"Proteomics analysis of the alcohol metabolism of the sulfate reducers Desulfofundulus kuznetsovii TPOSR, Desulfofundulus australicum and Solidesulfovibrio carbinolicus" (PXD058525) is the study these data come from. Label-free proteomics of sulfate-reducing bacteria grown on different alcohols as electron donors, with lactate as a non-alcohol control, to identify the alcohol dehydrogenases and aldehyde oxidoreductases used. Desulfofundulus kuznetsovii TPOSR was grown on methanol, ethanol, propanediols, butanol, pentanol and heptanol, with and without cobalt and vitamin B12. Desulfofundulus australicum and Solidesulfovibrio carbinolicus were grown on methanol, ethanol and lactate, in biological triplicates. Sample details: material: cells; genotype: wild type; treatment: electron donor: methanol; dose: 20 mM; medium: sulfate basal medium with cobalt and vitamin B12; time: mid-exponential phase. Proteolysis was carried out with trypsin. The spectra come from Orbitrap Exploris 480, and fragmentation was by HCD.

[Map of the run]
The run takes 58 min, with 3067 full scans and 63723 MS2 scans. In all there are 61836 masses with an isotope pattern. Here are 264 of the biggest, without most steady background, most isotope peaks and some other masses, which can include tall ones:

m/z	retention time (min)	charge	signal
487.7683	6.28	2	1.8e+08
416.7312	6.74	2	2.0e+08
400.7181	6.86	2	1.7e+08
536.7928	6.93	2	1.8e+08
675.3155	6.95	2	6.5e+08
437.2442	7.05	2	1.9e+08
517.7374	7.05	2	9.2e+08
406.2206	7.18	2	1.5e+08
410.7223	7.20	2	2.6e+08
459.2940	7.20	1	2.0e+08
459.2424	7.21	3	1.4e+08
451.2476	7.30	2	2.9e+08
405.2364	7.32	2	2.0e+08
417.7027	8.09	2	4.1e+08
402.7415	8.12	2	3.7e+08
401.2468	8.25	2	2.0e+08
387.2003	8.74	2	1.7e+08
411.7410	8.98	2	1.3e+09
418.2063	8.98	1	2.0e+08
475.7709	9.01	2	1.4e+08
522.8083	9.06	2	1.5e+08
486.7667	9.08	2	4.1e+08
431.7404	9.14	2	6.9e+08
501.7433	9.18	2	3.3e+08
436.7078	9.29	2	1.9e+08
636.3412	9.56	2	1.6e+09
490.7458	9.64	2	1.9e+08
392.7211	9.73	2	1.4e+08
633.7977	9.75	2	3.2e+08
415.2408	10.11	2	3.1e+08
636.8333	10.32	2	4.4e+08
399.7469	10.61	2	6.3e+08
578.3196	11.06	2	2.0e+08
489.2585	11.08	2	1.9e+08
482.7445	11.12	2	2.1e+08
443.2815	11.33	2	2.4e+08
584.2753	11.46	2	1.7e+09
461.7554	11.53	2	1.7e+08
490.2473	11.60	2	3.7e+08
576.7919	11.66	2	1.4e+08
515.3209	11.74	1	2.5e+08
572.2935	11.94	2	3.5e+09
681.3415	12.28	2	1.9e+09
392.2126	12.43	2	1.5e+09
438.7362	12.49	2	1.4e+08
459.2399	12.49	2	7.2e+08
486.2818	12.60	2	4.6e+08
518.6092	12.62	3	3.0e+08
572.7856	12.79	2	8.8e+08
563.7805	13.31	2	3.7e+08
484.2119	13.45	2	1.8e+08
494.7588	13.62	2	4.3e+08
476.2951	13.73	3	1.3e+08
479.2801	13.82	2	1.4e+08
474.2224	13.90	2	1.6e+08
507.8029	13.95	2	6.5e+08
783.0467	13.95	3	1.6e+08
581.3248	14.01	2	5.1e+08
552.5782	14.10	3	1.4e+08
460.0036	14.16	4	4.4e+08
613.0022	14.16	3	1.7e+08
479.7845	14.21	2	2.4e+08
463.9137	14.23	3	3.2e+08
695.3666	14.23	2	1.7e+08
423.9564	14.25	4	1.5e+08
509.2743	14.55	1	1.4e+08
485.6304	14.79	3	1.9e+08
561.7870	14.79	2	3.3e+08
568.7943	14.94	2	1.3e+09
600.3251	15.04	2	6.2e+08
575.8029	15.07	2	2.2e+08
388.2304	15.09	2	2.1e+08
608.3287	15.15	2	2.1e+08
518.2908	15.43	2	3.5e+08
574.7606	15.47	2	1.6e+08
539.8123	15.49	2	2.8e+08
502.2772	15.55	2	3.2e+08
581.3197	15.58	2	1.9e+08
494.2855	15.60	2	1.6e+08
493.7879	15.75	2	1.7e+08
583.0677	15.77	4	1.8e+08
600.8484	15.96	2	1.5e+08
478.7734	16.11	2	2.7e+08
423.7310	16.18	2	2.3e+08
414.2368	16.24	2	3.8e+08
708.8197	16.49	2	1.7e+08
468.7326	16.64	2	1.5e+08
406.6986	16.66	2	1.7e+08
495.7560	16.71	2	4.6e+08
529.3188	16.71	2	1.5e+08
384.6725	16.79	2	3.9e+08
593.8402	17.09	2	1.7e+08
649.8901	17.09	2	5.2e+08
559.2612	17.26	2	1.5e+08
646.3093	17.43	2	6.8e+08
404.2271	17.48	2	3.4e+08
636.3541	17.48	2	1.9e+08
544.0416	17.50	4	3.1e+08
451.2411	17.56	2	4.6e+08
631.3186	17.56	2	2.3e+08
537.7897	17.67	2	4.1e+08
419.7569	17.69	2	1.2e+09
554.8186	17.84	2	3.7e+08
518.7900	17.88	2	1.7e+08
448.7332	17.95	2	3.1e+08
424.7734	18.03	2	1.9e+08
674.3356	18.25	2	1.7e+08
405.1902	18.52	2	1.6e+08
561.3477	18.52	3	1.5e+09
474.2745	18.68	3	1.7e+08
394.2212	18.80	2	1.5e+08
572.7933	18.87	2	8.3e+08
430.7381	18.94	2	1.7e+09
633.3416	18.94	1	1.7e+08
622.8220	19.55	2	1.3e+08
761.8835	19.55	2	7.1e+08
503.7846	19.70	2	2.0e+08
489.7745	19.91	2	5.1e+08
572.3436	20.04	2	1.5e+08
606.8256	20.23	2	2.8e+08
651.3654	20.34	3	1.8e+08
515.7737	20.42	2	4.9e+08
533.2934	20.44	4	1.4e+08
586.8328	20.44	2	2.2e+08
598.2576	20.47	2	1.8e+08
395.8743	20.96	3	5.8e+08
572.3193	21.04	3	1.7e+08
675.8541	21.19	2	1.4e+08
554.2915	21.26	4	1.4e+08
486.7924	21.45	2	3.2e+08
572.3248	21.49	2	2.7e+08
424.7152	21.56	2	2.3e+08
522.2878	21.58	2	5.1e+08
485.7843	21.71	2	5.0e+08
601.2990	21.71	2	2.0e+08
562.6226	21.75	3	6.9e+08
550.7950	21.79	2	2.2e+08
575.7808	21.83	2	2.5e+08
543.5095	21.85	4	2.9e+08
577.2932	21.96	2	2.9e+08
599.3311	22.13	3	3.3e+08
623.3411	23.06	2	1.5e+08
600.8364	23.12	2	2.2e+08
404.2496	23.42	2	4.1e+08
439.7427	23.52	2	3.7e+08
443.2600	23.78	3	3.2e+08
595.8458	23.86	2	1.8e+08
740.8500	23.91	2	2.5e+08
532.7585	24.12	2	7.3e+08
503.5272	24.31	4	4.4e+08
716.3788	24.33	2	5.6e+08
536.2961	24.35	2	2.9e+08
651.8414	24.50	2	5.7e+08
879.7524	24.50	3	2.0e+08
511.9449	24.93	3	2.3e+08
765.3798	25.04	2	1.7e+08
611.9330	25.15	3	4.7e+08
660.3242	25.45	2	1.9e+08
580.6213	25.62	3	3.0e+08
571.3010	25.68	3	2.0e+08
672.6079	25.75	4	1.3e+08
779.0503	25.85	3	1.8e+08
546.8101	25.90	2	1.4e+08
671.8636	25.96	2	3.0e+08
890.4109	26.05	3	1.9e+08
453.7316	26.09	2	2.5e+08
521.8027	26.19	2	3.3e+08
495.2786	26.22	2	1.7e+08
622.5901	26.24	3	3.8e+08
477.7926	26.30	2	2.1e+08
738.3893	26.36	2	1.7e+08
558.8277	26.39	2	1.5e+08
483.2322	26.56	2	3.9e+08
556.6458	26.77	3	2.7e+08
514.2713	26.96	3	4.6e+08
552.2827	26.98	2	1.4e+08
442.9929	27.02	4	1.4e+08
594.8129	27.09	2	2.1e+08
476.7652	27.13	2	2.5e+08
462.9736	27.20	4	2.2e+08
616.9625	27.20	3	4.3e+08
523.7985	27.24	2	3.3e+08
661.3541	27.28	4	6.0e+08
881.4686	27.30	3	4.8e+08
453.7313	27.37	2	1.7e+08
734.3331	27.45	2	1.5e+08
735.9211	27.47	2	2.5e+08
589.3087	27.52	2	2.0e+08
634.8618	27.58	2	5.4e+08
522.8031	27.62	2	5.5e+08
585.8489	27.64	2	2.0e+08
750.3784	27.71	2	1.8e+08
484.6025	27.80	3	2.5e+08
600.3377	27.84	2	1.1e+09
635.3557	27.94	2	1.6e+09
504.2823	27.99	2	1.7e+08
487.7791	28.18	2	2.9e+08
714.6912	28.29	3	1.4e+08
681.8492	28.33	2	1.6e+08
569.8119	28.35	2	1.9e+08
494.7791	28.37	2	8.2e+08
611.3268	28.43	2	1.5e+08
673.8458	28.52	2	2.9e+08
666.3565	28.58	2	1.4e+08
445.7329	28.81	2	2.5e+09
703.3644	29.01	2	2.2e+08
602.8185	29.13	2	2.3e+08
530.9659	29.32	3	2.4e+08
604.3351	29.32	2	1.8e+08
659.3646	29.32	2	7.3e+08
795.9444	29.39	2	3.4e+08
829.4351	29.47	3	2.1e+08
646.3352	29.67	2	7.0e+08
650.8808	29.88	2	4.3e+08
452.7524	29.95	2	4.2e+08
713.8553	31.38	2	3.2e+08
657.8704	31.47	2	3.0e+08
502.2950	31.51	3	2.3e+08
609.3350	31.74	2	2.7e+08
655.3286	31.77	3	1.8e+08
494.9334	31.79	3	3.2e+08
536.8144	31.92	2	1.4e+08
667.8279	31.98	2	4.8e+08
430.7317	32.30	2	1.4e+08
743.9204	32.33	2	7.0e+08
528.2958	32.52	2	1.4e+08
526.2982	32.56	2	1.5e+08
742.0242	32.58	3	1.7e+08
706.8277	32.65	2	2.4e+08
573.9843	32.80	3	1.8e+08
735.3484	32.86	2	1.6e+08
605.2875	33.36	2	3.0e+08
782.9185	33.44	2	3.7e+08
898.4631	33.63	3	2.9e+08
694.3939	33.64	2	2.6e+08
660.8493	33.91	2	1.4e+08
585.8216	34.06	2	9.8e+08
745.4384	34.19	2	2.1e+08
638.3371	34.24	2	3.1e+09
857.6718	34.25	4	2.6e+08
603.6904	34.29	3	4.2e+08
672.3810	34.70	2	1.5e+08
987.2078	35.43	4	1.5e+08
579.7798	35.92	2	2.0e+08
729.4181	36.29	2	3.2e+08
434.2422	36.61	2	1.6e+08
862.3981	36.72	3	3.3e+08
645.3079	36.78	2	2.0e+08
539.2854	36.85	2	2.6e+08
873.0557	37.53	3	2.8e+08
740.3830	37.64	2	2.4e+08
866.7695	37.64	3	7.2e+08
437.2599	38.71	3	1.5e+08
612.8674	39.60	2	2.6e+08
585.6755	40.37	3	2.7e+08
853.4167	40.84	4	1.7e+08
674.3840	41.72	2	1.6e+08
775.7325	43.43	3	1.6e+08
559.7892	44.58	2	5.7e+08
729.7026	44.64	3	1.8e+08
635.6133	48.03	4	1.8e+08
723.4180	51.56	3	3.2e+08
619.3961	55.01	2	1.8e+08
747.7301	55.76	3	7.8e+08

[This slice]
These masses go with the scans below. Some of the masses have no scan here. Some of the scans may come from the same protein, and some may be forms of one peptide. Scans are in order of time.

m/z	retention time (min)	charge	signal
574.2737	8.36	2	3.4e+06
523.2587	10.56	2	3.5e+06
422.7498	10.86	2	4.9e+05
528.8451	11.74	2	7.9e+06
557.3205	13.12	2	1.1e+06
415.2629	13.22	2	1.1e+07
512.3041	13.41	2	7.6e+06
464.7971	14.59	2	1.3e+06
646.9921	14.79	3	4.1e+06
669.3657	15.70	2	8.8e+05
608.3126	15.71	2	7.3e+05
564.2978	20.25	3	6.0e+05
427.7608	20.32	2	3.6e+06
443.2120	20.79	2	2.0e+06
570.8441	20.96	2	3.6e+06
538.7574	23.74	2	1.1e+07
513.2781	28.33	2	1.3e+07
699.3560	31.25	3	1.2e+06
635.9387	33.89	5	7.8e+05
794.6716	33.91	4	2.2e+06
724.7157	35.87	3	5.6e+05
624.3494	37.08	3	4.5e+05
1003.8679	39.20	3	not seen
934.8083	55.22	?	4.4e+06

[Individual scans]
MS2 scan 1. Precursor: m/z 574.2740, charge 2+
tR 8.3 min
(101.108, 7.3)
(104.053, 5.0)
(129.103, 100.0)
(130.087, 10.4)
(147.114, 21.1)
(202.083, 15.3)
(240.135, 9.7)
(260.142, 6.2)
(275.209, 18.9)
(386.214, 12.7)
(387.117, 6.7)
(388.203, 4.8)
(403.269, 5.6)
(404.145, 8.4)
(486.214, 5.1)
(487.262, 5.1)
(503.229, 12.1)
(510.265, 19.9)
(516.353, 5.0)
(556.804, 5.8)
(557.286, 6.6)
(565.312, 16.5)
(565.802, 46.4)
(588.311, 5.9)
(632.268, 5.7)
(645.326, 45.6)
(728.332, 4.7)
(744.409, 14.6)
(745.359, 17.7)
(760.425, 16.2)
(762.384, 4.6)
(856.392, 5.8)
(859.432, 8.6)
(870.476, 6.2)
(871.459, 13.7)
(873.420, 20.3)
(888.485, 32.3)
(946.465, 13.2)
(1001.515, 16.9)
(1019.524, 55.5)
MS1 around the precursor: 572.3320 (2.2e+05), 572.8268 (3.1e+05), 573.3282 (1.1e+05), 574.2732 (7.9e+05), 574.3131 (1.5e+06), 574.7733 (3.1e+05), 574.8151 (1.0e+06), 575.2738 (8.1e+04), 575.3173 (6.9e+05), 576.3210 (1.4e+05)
Peak labels: y7 = 645.326; b2 = 202.083; y8 = 744.409; y10 = 946.465; y4 = 386.214; y9 = 859.432; b4 = 404.145; b4-NH3 = 387.117; y6 = 588.311; y5 = 487.262
Proposed sequence: SNSDVGTTPGGR 0.99
Looks chimeric with: KMQDELQKK, 2+, precursor 574.31. Ions: y1 = 147.114; b2 = 260.142; y2 = 275.209; b3 = 388.203; y3 = 403.269; b4 = 503.229; y4 = 516.353; b6 = 745.359; y6 = 760.425; b7 = 873.420; y7 = 888.485; b8 = 1001.515; y8 = 1019.524

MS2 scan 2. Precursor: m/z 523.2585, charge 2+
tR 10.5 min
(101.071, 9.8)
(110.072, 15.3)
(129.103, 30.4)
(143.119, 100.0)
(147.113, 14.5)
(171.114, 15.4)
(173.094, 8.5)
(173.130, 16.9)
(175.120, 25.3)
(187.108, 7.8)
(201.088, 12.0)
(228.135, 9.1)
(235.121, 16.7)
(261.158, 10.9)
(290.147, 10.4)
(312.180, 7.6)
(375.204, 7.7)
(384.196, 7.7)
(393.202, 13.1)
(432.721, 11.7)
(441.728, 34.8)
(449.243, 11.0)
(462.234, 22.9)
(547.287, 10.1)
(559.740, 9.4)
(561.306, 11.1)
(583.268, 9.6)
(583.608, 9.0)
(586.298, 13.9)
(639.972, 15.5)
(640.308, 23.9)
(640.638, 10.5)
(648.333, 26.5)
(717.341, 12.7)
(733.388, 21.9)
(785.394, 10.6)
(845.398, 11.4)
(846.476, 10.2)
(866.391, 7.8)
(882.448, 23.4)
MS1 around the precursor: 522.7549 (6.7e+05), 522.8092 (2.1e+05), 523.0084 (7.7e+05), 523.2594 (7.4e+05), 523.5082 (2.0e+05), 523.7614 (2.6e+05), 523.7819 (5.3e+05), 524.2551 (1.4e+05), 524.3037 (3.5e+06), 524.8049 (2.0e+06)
Peak labels: y1 = 175.120; a2 = 173.130; imm. H = 110.072; y4 = 586.298; y5 = 717.341; y6 = 845.398; y3 = 449.243; imm. Q = 101.071; y2 = 312.180
Proposed sequence: SLQMHHHR 0.90

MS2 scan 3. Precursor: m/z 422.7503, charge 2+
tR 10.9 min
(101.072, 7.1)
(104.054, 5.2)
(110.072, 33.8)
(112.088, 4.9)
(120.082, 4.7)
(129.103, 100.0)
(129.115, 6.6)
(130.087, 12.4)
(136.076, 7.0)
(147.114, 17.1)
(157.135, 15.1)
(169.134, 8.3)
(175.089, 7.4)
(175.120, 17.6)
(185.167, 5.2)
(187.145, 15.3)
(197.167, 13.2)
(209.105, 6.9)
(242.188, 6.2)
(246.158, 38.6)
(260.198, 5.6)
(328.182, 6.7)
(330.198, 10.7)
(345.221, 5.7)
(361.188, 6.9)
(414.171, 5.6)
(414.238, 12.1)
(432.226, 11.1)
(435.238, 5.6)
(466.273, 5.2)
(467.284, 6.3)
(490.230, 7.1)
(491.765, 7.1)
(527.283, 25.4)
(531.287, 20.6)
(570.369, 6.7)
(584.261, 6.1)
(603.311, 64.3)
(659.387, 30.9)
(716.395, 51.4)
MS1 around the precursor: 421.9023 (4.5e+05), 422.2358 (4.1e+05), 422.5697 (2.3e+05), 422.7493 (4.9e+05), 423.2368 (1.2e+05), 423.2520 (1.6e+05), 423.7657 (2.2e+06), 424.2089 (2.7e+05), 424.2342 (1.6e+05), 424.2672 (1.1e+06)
Peak labels: y5 = 603.311; y6 = 716.395; y2 = 246.158; y1 = 175.120; parent-NH3^2+ = 414.238; y4 = 490.230; y3 = 361.188; imm. R = 129.115; b4-NH3 = 467.284; b2 = 242.188; imm. R-NH3 = 112.088
Proposed sequence: KLLEDAR 0.99

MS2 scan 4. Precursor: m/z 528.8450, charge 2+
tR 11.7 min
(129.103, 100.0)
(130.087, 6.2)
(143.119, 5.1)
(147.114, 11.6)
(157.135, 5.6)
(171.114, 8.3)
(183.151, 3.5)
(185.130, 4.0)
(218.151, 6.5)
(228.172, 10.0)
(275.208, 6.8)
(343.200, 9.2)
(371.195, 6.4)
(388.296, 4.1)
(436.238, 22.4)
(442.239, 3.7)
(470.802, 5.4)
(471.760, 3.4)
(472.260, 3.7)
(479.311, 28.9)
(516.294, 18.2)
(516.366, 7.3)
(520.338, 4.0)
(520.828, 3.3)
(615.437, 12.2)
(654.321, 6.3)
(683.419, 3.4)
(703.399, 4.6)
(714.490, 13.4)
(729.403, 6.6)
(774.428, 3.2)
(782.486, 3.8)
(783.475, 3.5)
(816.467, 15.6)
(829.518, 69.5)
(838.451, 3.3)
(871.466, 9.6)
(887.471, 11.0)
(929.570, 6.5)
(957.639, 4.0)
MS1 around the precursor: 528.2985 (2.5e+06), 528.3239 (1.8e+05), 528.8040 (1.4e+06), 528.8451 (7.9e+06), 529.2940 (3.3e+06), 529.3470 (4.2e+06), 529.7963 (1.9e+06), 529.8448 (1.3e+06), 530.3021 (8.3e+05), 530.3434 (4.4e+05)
Peak labels: y1-H2O = 129.103; y8 = 829.518; y9^2+ = 479.311; y7 = 714.490; y1 = 147.114; b2 = 228.172; b3 = 343.200; y2 = 275.208; int(DVVG) = 371.195; y1-NH3 = 130.087; y9-NH3^2+ = 470.802; y3 = 388.296; parent-NH3^2+ = 520.338; b8 = 782.486
Proposed sequence: VKDVVGALKK 0.95

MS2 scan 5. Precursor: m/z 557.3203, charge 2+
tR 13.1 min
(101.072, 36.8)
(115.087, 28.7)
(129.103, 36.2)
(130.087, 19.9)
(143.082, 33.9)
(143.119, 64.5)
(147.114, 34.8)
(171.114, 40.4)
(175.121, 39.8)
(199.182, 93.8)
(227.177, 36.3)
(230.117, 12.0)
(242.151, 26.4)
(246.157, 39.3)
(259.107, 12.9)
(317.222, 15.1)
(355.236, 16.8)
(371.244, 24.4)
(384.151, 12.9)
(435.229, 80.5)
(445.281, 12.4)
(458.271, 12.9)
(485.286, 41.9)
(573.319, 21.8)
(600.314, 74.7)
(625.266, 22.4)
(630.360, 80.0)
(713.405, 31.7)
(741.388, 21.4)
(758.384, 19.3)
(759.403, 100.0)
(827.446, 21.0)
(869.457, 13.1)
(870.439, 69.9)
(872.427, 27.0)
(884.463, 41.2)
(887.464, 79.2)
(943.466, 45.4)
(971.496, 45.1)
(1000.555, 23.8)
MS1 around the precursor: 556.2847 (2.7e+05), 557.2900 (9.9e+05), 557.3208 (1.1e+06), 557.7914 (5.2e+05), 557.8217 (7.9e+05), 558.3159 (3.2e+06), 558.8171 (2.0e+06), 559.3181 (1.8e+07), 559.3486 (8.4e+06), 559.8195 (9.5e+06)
Peak labels: y8 = 759.403; a2 = 199.182; y9-H2O^2+ = 435.229; y7 = 630.360; y9 = 887.464; y9-NH3 = 870.439; int(AV-CO) = 143.119; int(AV) = 171.114; imm. Q = 101.072; b2 = 227.177; y1-H2O = 129.103; y1 = 147.114; int(LQ) = 242.151; y10 = 1000.555; y8-H2O = 741.388; y1-NH3 = 130.087; b3 = 355.236; y3 = 317.222; y9-H2O = 869.457; y4 = 445.281
Proposed sequence: ILQEGGAQAVK 0.99
Looks chimeric with: AASGNIDNPVR, 2+, precursor 557.29. Ions: b2 = 143.082; y1 = 175.121; b3 = 230.117; y3 = 371.244; y4 = 485.286; y5 = 600.314; y7 = 827.446; y8 = 884.463; y9 = 971.496

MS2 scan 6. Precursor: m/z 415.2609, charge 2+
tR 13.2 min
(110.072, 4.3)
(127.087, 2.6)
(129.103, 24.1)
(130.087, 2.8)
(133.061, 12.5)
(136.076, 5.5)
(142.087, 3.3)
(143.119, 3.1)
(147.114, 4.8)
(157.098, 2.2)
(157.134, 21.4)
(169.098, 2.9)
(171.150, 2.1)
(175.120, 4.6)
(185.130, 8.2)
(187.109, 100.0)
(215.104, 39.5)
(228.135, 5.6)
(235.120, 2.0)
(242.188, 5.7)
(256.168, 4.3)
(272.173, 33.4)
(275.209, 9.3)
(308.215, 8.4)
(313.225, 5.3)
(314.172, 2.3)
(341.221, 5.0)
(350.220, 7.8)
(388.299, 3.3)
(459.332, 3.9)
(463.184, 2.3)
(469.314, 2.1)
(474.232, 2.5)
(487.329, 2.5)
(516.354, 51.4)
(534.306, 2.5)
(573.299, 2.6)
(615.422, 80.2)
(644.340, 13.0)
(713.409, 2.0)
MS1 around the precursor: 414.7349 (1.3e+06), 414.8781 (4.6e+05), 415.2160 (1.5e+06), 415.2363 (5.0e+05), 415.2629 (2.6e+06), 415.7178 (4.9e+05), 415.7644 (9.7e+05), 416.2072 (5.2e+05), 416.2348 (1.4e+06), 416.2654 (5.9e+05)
Peak labels: a2 = 187.109; y6 = 615.422; y5 = 516.354; b2 = 215.104; y1-H2O = 129.103; int(AL-CO) = 157.134; y2 = 275.209; y6^2+ = 308.215; int(AL) = 185.130; int(LK) = 242.188; int(VGA) = 228.135; int(ALK) = 313.225; int(VGAL) = 341.221; y1 = 147.114; int(VVG) = 256.168; y4 = 459.332; y1-NH3 = 130.087; b3 = 314.172; int(VG) = 157.098
Proposed sequence: DVVGALKK 0.99

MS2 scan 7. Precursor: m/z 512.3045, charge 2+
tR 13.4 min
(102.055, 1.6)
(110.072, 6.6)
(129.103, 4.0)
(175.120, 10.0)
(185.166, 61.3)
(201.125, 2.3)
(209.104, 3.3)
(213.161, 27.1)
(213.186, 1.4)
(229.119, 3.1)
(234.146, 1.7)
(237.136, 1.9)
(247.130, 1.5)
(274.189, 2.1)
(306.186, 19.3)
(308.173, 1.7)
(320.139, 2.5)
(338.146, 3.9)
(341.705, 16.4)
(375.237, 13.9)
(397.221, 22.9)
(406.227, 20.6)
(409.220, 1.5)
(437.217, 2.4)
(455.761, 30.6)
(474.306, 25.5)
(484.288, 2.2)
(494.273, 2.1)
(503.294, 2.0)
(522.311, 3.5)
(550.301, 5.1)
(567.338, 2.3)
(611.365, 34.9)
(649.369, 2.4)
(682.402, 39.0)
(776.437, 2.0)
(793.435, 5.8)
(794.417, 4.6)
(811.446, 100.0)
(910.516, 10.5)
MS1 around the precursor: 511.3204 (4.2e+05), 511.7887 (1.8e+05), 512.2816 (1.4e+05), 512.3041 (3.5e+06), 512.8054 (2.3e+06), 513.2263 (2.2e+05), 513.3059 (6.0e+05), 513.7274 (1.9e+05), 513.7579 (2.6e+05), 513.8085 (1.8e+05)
Peak labels: y7 = 811.446; a2 = 185.166; y6 = 682.402; y5 = 611.365; y8^2+ = 455.761; b2 = 213.161; y4 = 474.306; y7-H2O^2+ = 397.221; y7^2+ = 406.227; y5^2+ = 306.186; y6^2+ = 341.705; y3 = 375.237; y8 = 910.516; y1 = 175.120; imm. H = 110.072; y7-H2O = 793.435; b5 = 550.301; y7-NH3 = 794.417; int(EAH) = 338.146; int(AH) = 209.104; int(VE) = 229.119; int(EAH-H2O) = 320.139; b6 = 649.369; int(VEAH) = 437.217; int(VT) = 201.125; y2 = 274.189; parent-H2O^2+ = 503.294; int(HV) = 237.136; int(AHV) = 308.173; imm. E = 102.055; int(AHVT) = 409.220
Proposed sequence: LVEAHVTVR 0.99

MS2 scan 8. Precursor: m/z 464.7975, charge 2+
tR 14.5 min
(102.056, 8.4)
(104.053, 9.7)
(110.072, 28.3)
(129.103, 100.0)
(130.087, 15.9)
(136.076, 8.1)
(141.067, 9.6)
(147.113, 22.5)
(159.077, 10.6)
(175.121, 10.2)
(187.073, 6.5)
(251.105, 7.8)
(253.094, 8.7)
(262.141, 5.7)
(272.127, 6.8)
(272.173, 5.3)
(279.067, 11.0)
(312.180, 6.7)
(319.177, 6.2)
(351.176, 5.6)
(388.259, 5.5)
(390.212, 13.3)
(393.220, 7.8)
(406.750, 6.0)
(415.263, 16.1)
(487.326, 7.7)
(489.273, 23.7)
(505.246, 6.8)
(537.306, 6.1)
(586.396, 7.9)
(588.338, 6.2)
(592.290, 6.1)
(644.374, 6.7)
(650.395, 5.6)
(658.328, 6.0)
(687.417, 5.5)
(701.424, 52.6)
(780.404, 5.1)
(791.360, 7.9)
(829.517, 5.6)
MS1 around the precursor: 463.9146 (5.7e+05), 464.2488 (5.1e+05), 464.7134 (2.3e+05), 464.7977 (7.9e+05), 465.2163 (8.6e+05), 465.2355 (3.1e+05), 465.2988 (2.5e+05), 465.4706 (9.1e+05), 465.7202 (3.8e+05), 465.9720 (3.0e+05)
Against scan 4, this peptide measures about 128.10 Da lighter. The peaks in common include scan 4's y1. Moved by the same mass, divided by the ion's charge: that scan's y7 to 586.396 (y6 here), y8 to 701.424 (y7 here), y9^2+ to 415.263 (y8^2+ here).
Peak labels: y1-H2O = 129.103; y7 = 701.424; y1 = 147.113; y8^2+ = 415.263; y1-NH3 = 130.087; y6 = 586.396; y5 = 487.326; y8-NH3^2+ = 406.750; y8 = 829.517; y4 = 388.259
Proposed sequence: VKDVVGALK 0.99

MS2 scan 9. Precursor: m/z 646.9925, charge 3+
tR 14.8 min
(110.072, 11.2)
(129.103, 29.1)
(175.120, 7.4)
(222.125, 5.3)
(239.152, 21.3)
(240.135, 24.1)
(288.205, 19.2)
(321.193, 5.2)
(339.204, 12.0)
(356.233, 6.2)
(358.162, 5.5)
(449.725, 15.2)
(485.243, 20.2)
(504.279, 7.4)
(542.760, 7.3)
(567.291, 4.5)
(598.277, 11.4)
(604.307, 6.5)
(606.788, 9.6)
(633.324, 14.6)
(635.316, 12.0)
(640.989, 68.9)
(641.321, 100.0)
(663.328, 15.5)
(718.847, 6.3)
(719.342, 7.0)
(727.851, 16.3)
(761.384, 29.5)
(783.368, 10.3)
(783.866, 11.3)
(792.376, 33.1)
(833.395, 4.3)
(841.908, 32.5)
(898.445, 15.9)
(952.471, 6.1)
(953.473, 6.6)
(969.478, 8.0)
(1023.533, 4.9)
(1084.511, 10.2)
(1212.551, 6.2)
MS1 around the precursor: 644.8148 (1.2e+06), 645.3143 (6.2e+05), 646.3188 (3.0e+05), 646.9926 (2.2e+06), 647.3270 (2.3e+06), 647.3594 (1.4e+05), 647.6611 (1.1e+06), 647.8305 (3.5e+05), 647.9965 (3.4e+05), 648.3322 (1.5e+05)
Peak labels: parent-NH3^3+ = 641.321; parent-H2O^3+ = 640.989; y13^2+ = 792.376; y14^2+ = 841.908; y6 = 761.384; b2-NH3 = 240.135; b2-H2O = 239.152; y8^2+ = 485.243; y2 = 288.205; y12^2+ = 727.851; y7 = 898.445; y11^2+ = 663.328; y7^2+ = 449.725; y5 = 633.324; b3-NH3 = 339.204; y10-NH3^2+ = 598.277; y13-NH3^2+ = 783.866; imm. H = 110.072; y13-H2O^2+ = 783.368; y9 = 1084.511; y10^2+ = 606.788; y8 = 969.478; y4 = 504.279; y1 = 175.120; y9^2+ = 542.760; y12-NH3^2+ = 719.342; b8-NH3 = 953.473; y15^3+ = 604.307; y12-H2O^2+ = 718.847; b3 = 356.233; b8-H2O = 952.471; int(VEE) = 358.162; y14-NH3^2+ = 833.395
Proposed sequence: QKVEELQDAHQESELR 0.99

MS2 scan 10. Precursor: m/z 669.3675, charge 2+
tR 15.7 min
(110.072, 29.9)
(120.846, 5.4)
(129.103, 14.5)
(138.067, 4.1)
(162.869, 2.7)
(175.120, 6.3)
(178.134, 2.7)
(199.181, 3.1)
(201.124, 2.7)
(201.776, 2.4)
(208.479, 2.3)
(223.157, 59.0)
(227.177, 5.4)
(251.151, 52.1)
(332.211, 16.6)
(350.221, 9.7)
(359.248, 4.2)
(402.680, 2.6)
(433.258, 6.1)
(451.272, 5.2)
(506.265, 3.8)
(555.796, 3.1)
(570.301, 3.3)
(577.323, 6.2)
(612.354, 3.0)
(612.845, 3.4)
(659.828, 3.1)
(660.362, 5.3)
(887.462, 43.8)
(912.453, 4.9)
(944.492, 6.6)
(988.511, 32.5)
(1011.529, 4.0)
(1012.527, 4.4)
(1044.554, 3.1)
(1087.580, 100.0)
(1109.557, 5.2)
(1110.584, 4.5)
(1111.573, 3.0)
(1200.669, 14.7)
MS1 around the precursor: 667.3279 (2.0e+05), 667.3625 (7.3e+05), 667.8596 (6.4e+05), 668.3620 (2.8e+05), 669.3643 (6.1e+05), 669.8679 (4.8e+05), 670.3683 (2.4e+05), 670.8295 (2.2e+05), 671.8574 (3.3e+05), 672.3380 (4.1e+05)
Peak labels: y10 = 1087.580; a2 = 223.157; b2 = 251.151; y8 = 887.462; y9 = 988.511; imm. H = 110.072; b3-H2O = 332.211; y11 = 1200.669; b3 = 350.221; y1 = 175.120; b4-H2O = 433.258; parent-H2O^2+ = 660.362; b4 = 451.272; y5-H2O = 570.301; int(VT) = 201.124
Proposed sequence: HIVTPTTNDALR 0.90

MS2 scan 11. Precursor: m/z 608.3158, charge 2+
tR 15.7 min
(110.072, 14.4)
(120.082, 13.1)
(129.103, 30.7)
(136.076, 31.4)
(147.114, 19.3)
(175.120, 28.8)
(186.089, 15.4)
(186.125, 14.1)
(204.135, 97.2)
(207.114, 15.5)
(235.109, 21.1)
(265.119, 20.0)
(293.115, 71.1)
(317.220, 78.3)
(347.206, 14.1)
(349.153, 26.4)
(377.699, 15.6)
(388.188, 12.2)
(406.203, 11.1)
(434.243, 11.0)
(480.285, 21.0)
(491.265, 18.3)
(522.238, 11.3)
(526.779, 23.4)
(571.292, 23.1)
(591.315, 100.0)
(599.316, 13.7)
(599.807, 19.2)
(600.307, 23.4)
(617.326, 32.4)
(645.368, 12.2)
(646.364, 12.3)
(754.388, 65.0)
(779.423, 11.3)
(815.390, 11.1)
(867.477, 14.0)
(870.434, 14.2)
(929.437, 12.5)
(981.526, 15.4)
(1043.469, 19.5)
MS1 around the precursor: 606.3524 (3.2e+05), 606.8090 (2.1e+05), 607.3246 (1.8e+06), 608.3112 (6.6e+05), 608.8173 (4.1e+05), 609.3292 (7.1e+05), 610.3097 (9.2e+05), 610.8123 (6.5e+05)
Peak labels: y6 = 754.388; y5 = 617.326; imm. Y = 136.076; y1 = 175.120; b3 = 349.153; y9^2+ = 526.779; y5-NH3 = 600.307; b2 = 235.109; parent-NH3^2+ = 599.807; y8^2+ = 491.265; y6^2+ = 377.699; a2 = 207.114; y8 = 981.526; imm. H = 110.072; y7 = 867.477; y5-H2O = 599.316; y7^2+ = 434.243
Proposed sequence: YANLHEEIAR 0.99

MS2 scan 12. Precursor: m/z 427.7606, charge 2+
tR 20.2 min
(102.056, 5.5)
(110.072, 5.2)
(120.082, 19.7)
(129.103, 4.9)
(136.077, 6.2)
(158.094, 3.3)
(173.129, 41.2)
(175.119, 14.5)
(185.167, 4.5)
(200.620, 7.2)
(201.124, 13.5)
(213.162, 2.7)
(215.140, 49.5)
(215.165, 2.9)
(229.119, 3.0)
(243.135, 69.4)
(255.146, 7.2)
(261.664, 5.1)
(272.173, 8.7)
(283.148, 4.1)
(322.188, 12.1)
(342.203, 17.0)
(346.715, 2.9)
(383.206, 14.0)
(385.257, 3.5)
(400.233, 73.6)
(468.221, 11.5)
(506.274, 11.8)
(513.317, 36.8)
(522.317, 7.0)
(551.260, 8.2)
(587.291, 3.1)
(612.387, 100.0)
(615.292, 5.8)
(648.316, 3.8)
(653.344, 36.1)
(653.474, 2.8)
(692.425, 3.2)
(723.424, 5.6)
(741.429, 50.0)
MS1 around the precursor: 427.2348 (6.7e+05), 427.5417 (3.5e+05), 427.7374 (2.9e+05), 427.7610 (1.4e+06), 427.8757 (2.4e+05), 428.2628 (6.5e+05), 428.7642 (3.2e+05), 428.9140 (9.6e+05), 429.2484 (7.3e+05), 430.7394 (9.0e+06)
Peak labels: y6 = 612.387; y4 = 400.233; b2 = 243.135; y7 = 741.429; a2 = 215.140; y5 = 513.317; b3 = 342.203; y1 = 175.119; y4-NH3 = 383.206; int(EV-CO) = 201.124; y4^2+ = 200.620; y7-H2O = 723.424; imm. E = 102.056; int(VL-CO) = 185.167; y1-NH3 = 158.094; int(EV) = 229.119; int(VL) = 213.162
Proposed sequence: IEVLPGAR 0.99

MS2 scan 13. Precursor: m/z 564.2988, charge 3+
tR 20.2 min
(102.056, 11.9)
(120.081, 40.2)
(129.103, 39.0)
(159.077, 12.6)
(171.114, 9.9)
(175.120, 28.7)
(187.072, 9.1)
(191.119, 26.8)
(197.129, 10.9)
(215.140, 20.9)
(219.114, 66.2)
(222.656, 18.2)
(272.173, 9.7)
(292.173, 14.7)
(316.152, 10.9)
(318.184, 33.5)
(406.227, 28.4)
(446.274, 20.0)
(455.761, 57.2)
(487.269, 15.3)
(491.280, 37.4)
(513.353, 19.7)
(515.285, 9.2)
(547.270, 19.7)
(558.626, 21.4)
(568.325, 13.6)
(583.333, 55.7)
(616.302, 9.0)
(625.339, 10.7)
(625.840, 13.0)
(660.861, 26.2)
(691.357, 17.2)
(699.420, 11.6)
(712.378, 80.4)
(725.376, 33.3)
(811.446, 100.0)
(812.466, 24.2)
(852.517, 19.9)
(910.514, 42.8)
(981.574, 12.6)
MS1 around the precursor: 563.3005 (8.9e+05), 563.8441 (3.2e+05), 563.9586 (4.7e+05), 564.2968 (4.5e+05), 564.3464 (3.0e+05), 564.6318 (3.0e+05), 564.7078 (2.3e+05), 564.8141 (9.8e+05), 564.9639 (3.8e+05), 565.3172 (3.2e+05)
Peak labels: -
Proposed sequence: not identified

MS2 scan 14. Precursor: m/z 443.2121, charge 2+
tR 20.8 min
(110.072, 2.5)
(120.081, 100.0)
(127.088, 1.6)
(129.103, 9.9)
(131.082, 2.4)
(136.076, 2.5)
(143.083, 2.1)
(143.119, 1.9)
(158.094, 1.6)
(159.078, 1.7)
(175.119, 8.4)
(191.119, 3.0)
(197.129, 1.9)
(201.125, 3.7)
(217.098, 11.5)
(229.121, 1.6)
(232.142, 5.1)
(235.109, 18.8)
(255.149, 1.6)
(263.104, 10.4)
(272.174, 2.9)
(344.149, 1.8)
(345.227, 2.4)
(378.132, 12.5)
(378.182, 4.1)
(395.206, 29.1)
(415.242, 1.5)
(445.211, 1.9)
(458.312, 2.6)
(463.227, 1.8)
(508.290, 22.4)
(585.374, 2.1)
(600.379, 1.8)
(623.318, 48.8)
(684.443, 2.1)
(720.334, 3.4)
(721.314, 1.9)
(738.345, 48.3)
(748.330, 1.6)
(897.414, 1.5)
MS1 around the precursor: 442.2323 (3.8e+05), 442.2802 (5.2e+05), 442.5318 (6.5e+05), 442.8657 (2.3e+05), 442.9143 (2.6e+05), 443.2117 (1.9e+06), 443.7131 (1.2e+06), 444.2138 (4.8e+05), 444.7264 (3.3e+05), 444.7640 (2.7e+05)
Peak labels: imm. F = 120.081; y5 = 623.318; y6 = 738.345; y3 = 395.206; y4 = 508.290; a2 = 235.109; b3 = 378.132; b2 = 263.104; y1 = 175.119; y2 = 232.142; y3-NH3 = 378.182; int(DI-CO) = 201.125; y6-H2O = 720.334; imm. Y = 136.076; y6-NH3 = 721.314; int(DDI) = 344.149; int(DI) = 229.121; y1-NH3 = 158.094
Proposed sequence: FDDIYGR 0.99

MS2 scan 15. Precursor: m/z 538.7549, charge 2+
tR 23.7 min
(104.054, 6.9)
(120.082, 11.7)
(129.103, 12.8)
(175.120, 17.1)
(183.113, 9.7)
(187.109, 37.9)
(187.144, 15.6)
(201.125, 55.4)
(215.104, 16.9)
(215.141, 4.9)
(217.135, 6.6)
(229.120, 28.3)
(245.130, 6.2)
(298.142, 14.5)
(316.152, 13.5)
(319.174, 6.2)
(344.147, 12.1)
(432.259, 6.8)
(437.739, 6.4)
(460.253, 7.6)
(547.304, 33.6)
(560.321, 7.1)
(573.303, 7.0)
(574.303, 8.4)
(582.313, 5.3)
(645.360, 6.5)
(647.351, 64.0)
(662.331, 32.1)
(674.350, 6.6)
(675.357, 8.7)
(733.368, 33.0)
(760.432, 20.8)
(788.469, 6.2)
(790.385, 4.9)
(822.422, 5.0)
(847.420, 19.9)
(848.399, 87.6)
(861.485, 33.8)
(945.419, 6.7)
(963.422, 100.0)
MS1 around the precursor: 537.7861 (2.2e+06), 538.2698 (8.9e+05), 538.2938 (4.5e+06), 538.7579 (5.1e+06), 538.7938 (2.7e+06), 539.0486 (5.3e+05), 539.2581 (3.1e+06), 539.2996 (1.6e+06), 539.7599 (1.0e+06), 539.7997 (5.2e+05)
Peak labels: y8 = 963.422; y7 = 848.399; a2 = 201.125; y4 = 547.304; y6 = 733.368; y5 = 662.331; b2 = 229.120; y1 = 175.120; a3 = 316.152; b3 = 344.147; y8-H2O = 945.419
Proposed sequence: IDDADSWVR 0.99
Looks chimeric with: DVTISQLSGR, 2+, precursor 538.30. Ions: b2 = 215.104; y3 = 319.174; y4 = 432.259; y5 = 560.321; y6 = 647.351; y7 = 760.432; y8 = 861.485

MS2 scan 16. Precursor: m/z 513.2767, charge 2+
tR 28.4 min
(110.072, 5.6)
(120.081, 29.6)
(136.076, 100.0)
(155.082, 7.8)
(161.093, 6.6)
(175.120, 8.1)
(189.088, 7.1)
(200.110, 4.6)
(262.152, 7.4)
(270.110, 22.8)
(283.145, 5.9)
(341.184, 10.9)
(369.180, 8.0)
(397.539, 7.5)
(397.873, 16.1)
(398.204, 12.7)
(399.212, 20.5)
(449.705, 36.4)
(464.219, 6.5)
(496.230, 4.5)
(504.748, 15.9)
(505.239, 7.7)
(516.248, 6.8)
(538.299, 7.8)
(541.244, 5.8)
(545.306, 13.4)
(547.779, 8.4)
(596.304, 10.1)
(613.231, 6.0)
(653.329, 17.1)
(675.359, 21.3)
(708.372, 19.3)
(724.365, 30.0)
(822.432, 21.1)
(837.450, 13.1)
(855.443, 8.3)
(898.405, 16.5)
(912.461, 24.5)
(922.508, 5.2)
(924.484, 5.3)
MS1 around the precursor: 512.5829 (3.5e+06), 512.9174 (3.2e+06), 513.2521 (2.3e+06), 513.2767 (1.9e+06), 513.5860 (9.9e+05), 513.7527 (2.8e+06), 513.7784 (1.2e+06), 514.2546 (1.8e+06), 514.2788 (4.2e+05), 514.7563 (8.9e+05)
Peak labels: imm. Y = 136.076; imm. F = 120.081; y7 = 912.461; y5 = 708.372; y4 = 545.306; y6 = 855.443; y1 = 175.120
Proposed sequence: LGFYQELR 0.95

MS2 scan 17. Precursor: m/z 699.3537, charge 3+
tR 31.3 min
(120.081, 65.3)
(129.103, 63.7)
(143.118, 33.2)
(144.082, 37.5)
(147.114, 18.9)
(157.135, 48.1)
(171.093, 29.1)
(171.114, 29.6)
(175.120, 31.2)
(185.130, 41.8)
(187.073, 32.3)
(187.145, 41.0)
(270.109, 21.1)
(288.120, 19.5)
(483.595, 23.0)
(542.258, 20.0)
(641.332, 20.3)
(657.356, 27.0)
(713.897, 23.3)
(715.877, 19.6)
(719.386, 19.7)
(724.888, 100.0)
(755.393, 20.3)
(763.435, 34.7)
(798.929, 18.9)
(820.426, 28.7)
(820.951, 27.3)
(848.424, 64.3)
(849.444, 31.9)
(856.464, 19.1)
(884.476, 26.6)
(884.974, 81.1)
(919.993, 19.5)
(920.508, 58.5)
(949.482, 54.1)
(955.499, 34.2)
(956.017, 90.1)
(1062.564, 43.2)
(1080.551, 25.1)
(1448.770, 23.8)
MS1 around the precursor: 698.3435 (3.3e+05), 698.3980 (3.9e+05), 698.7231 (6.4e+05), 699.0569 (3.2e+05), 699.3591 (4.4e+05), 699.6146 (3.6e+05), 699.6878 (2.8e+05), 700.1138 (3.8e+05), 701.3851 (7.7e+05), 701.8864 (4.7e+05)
Peak labels: imm. F = 120.081; y16^2+ = 848.424; y8 = 949.482; y9 = 1062.564; y18^2+ = 955.499; b2 = 187.073; y1 = 175.120; b3-H2O = 270.109; y14^2+ = 755.393; b3 = 288.120
Proposed sequence: GETLGEGGYAVLGFTEKPDR 0.90

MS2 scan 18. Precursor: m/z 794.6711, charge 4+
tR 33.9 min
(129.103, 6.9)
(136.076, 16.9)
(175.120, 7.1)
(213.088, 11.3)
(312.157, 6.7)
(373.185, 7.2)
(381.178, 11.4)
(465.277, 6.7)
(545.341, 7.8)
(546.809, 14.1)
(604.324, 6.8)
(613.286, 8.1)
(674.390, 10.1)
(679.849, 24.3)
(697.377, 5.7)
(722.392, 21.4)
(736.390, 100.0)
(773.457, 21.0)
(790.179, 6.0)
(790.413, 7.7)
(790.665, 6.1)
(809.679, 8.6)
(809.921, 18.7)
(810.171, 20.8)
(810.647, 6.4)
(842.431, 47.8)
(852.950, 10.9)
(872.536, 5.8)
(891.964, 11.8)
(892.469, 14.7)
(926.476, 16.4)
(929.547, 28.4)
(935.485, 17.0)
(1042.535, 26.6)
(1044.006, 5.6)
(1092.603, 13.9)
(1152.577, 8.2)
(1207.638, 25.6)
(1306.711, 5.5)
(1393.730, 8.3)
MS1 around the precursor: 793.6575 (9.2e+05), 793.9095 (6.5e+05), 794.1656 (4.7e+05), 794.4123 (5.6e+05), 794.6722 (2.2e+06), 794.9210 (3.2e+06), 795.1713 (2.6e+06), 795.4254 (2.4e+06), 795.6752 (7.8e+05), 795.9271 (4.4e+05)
Peak labels: b14^2+ = 736.390; b16^2+ = 842.431; y8 = 929.547; b20^2+ = 1042.535; y10 = 1207.638; b13^2+ = 679.849; y6 = 773.457; b18^2+ = 935.485; imm. Y = 136.076; b18-H2O^2+ = 926.476; b17^2+ iso1 = 892.469; y9^2+ = 546.809; y9 = 1092.603; b17^2+ = 891.964; int(PD) = 213.088; y15^2+ = 852.950; y5 = 674.390; y12 = 1393.730; b22^2+ = 1152.577; int(PDVSVD) = 613.286; y4 = 545.341; parent-NH3^4+ = 790.413; b3 = 373.185; y1 = 175.120; y10^2+ = 604.324; int(PDV) = 312.157; y8^2+ = 465.277; parent-NH3^4+ iso1 = 790.665; y12^2+ = 697.377; y11 = 1306.711
Proposed sequence: TRDERPLAAGYAGIPDVSVDYGVVEKLER 0.99

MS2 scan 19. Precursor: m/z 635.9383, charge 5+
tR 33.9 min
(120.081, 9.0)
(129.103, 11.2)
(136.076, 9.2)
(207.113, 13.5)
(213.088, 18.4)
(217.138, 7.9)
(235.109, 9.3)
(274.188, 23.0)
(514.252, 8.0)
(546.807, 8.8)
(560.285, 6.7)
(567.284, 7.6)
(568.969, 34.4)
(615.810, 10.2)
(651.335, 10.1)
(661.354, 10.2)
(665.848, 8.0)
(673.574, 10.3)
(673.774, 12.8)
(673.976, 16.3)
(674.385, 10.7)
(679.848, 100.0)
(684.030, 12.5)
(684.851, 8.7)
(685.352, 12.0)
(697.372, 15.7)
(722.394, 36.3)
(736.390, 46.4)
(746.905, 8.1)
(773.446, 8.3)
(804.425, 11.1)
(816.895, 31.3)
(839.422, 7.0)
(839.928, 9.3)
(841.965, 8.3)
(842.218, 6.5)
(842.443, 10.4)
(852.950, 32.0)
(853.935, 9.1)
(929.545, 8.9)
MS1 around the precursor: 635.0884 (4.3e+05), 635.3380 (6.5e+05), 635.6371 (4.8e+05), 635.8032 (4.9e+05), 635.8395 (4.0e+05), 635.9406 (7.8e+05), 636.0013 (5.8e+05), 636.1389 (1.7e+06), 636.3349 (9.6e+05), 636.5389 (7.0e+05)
The same neutral mass as scan 18, in a different charge state and at about the same time. The peaks in common include scan 18's b13^2+, b14^2+, y5, y6, y8, y9^2+, y12^2+ and y15^2+.
Peak labels: b13^2+ = 679.848; b14^2+ = 736.390; y15^3+ = 568.969; y15^2+ = 852.950; int(PD) = 213.088; y12^2+ = 697.372; int(YA-CO) = 207.113; y14^2+ = 804.425; y5 = 674.385; b11^2+ = 615.810; b12^2+ = 651.335; int(YA) = 235.109; imm. Y = 136.076; y8 = 929.545; y9^2+ = 546.807; y6 = 773.446; y13^2+ = 746.905
Proposed sequence: TRDERPLAAGYAGIPDVSVDYGVVEKLER 0.90

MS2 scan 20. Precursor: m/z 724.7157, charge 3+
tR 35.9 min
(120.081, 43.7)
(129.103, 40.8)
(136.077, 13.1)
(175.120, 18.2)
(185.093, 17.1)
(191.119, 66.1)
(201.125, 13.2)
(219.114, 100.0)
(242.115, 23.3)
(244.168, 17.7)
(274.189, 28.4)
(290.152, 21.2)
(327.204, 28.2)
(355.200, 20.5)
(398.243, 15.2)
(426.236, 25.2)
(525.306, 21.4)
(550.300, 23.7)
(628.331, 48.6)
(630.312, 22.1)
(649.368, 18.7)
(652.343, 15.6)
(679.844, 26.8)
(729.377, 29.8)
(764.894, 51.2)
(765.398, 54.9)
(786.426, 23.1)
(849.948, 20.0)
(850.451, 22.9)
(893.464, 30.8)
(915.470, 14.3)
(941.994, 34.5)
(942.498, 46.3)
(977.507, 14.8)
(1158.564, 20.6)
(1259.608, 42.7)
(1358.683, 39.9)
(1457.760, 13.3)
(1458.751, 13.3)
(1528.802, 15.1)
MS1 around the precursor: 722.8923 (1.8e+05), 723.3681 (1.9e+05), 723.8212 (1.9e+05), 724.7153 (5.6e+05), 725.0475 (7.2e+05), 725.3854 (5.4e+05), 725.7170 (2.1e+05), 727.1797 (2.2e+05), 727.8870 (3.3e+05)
Peak labels: b2 = 219.114; a2 = 191.119; y13^2+ iso1 = 765.398; y13^2+ = 764.894; y17^3+ = 628.331; y17^2+ iso1 = 942.498; imm. F = 120.081; y10 = 1259.608; y11 = 1358.683; y17^2+ = 941.994; y16^2+ = 893.464; y12^2+ = 729.377; y2 = 274.189; y11^2+ = 679.844; int(PSGIA) = 426.236; y4 = 550.300; int(PSG) = 242.115; y6 = 786.426; y15^2+ iso1 = 850.451; y10^2+ = 630.312; int(PSGIAV) = 525.306; b3 = 290.152; y9 = 1158.564; int(PSGI) = 355.200; y15^2+ = 849.948; y5 = 649.368; y1 = 175.120; int(PS) = 185.093; y13 = 1528.802; y18^2+ = 977.507; y7 = 915.470; y12 iso1 = 1458.751; y12 = 1457.760; int(VT) = 201.125
Proposed sequence: AFAPSGIAVVTNEEHVFEVR 0.99

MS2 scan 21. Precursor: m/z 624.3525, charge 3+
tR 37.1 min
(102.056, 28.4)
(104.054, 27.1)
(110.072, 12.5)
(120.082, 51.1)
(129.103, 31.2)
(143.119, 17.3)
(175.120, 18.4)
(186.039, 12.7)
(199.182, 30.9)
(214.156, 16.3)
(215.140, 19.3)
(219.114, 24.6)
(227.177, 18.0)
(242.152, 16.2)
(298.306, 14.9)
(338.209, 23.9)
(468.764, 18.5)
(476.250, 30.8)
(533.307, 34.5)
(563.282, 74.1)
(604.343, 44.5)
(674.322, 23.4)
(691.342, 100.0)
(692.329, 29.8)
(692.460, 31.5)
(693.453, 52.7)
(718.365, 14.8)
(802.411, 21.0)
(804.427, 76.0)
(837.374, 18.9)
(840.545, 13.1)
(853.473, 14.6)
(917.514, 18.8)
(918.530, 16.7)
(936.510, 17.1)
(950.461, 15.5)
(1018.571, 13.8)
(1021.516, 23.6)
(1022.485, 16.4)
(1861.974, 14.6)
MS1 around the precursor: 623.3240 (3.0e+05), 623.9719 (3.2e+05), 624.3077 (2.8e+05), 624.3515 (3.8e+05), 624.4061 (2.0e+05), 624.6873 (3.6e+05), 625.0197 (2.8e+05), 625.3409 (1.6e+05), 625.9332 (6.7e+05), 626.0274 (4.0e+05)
Peak labels: y6 = 691.342; y7 = 804.427; y5 = 563.282; int(LL-CO) = 199.182; y4 = 476.250; imm. E = 102.056; b3-NH3 = 338.209; y6-NH3 = 674.322; int(TL) = 215.140; y8 = 917.514; y1 = 175.120; int(LL) = 227.177; a2 = 214.156; b2 = 242.152
Proposed sequence: QLLALGGEATLLQSTAER 0.90

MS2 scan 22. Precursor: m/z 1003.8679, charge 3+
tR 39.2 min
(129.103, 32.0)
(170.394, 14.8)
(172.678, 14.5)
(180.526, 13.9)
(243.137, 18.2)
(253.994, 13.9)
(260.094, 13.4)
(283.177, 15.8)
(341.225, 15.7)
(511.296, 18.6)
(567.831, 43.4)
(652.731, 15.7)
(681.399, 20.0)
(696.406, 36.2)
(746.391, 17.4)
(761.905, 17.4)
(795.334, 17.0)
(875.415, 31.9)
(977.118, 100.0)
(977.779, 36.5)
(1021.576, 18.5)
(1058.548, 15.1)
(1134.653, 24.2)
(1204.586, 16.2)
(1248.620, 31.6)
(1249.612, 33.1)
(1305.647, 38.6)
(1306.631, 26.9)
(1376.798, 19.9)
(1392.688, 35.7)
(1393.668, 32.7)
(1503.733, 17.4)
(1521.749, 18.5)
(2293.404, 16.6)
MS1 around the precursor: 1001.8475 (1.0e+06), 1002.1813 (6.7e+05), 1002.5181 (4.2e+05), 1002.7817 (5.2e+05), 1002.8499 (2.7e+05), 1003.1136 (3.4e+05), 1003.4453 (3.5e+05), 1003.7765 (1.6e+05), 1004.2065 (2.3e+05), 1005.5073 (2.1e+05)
Peak labels: b11^2+ = 567.831; y11 = 1305.647; b7 = 696.406; y12 = 1392.688; y7 = 875.415; y10 = 1248.620; b11 = 1134.653; b13 = 1376.798; b10^2+ = 511.296; b10 = 1021.576; y4-NH3^2+ = 243.137; y13-NH3 = 1503.733; int(PGK) = 283.177
Proposed sequence: LSNPGKVPVEIIEIQSGPYLEEDDIVR 0.90

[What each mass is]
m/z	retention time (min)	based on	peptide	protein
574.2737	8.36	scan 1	SNSDVGTTPGGR	mannose-1-phosphate guanylyltransferase (A0A4P6HK04)
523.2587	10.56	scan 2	SLQMHHHR	mannose-1-phosphate guanylyltransferase (A0A4P6HK04)
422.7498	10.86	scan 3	KLLEDAR	panB
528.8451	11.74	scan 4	VKDVVGALKK	mannose-1-phosphate guanylyltransferase (A0A4P6HK04)
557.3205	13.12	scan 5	ILQEGGAQAVK	panB
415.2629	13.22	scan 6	DVVGALKK	mannose-1-phosphate guanylyltransferase (A0A4P6HK04)
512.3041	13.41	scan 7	LVEAHVTVR	mannose-1-phosphate guanylyltransferase (A0A4P6HK04)
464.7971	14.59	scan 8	VKDVVGALK	mannose-1-phosphate guanylyltransferase (A0A4P6HK04)
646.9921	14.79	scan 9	QKVEELQDAHQESELR	histidine kinase (A0A4P6HQI6)
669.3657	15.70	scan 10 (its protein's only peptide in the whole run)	HIVTPTTNDALR	Selenocysteine lyase (A0A4P6HK48) (rests on one peptide)
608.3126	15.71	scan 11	YANLHEEIAR	panB
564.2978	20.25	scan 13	not assigned	-
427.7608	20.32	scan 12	IEVLPGAR	mannose-1-phosphate guanylyltransferase (A0A4P6HK04)
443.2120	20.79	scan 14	FDDIYGR	mannose-1-phosphate guanylyltransferase (A0A4P6HK04)
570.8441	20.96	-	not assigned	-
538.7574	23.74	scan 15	IDDADSWVR	mannose-1-phosphate guanylyltransferase (A0A4P6HK04)
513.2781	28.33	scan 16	LGFYQELR	histidine kinase (A0A4P6HQI6)
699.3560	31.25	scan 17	GETLGEGGYAVLGFTEKPDR	mannose-1-phosphate guanylyltransferase (A0A4P6HK04)
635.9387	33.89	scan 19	TRDERPLAAGYAGIPDVSVDYGVVEKLER	mannose-1-phosphate guanylyltransferase (A0A4P6HK04)
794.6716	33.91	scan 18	TRDERPLAAGYAGIPDVSVDYGVVEKLER	mannose-1-phosphate guanylyltransferase (A0A4P6HK04)
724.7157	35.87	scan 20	AFAPSGIAVVTNEEHVFEVR	mannose-1-phosphate guanylyltransferase (A0A4P6HK04)
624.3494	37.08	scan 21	QLLALGGEATLLQSTAER	mannose-1-phosphate guanylyltransferase (A0A4P6HK04)
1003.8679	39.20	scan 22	LSNPGKVPVEIIEIQSGPYLEEDDIVR	mannose-1-phosphate guanylyltransferase (A0A4P6HK04)
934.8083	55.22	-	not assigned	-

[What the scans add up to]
- Scans 1, 2, 4, 6, 7, 8, 12, 14, 15, 17, 18, 19, 20, 21 and 22: 14 peptides of mannose-1-phosphate guanylyltransferase (C3Y92_08215, A0A4P6HK04, Solidesulfovibrio carbinolicus). These scans cover residues 2-13, 37-54, 58-77, 129-137, 171-190, 233-261, 342-351, 356-364, 384-391, 393-400 and 438-471 of its 477 residues.
- Scans 3, 5 and 11: 3 peptides of 3-methyl-2-oxobutanoate hydroxymethyltransferase (panB, A0A1M4WL42, Desulfofundulus australicus). These scans cover residues 106-116, 166-172 and 237-246 of its 278 residues.
- Scans 9 and 16: 2 peptides of histidine kinase (C3Y92_00600, A0A4P6HQI6, Solidesulfovibrio carbinolicus). These scans cover residues 26-49 of its 411 residues.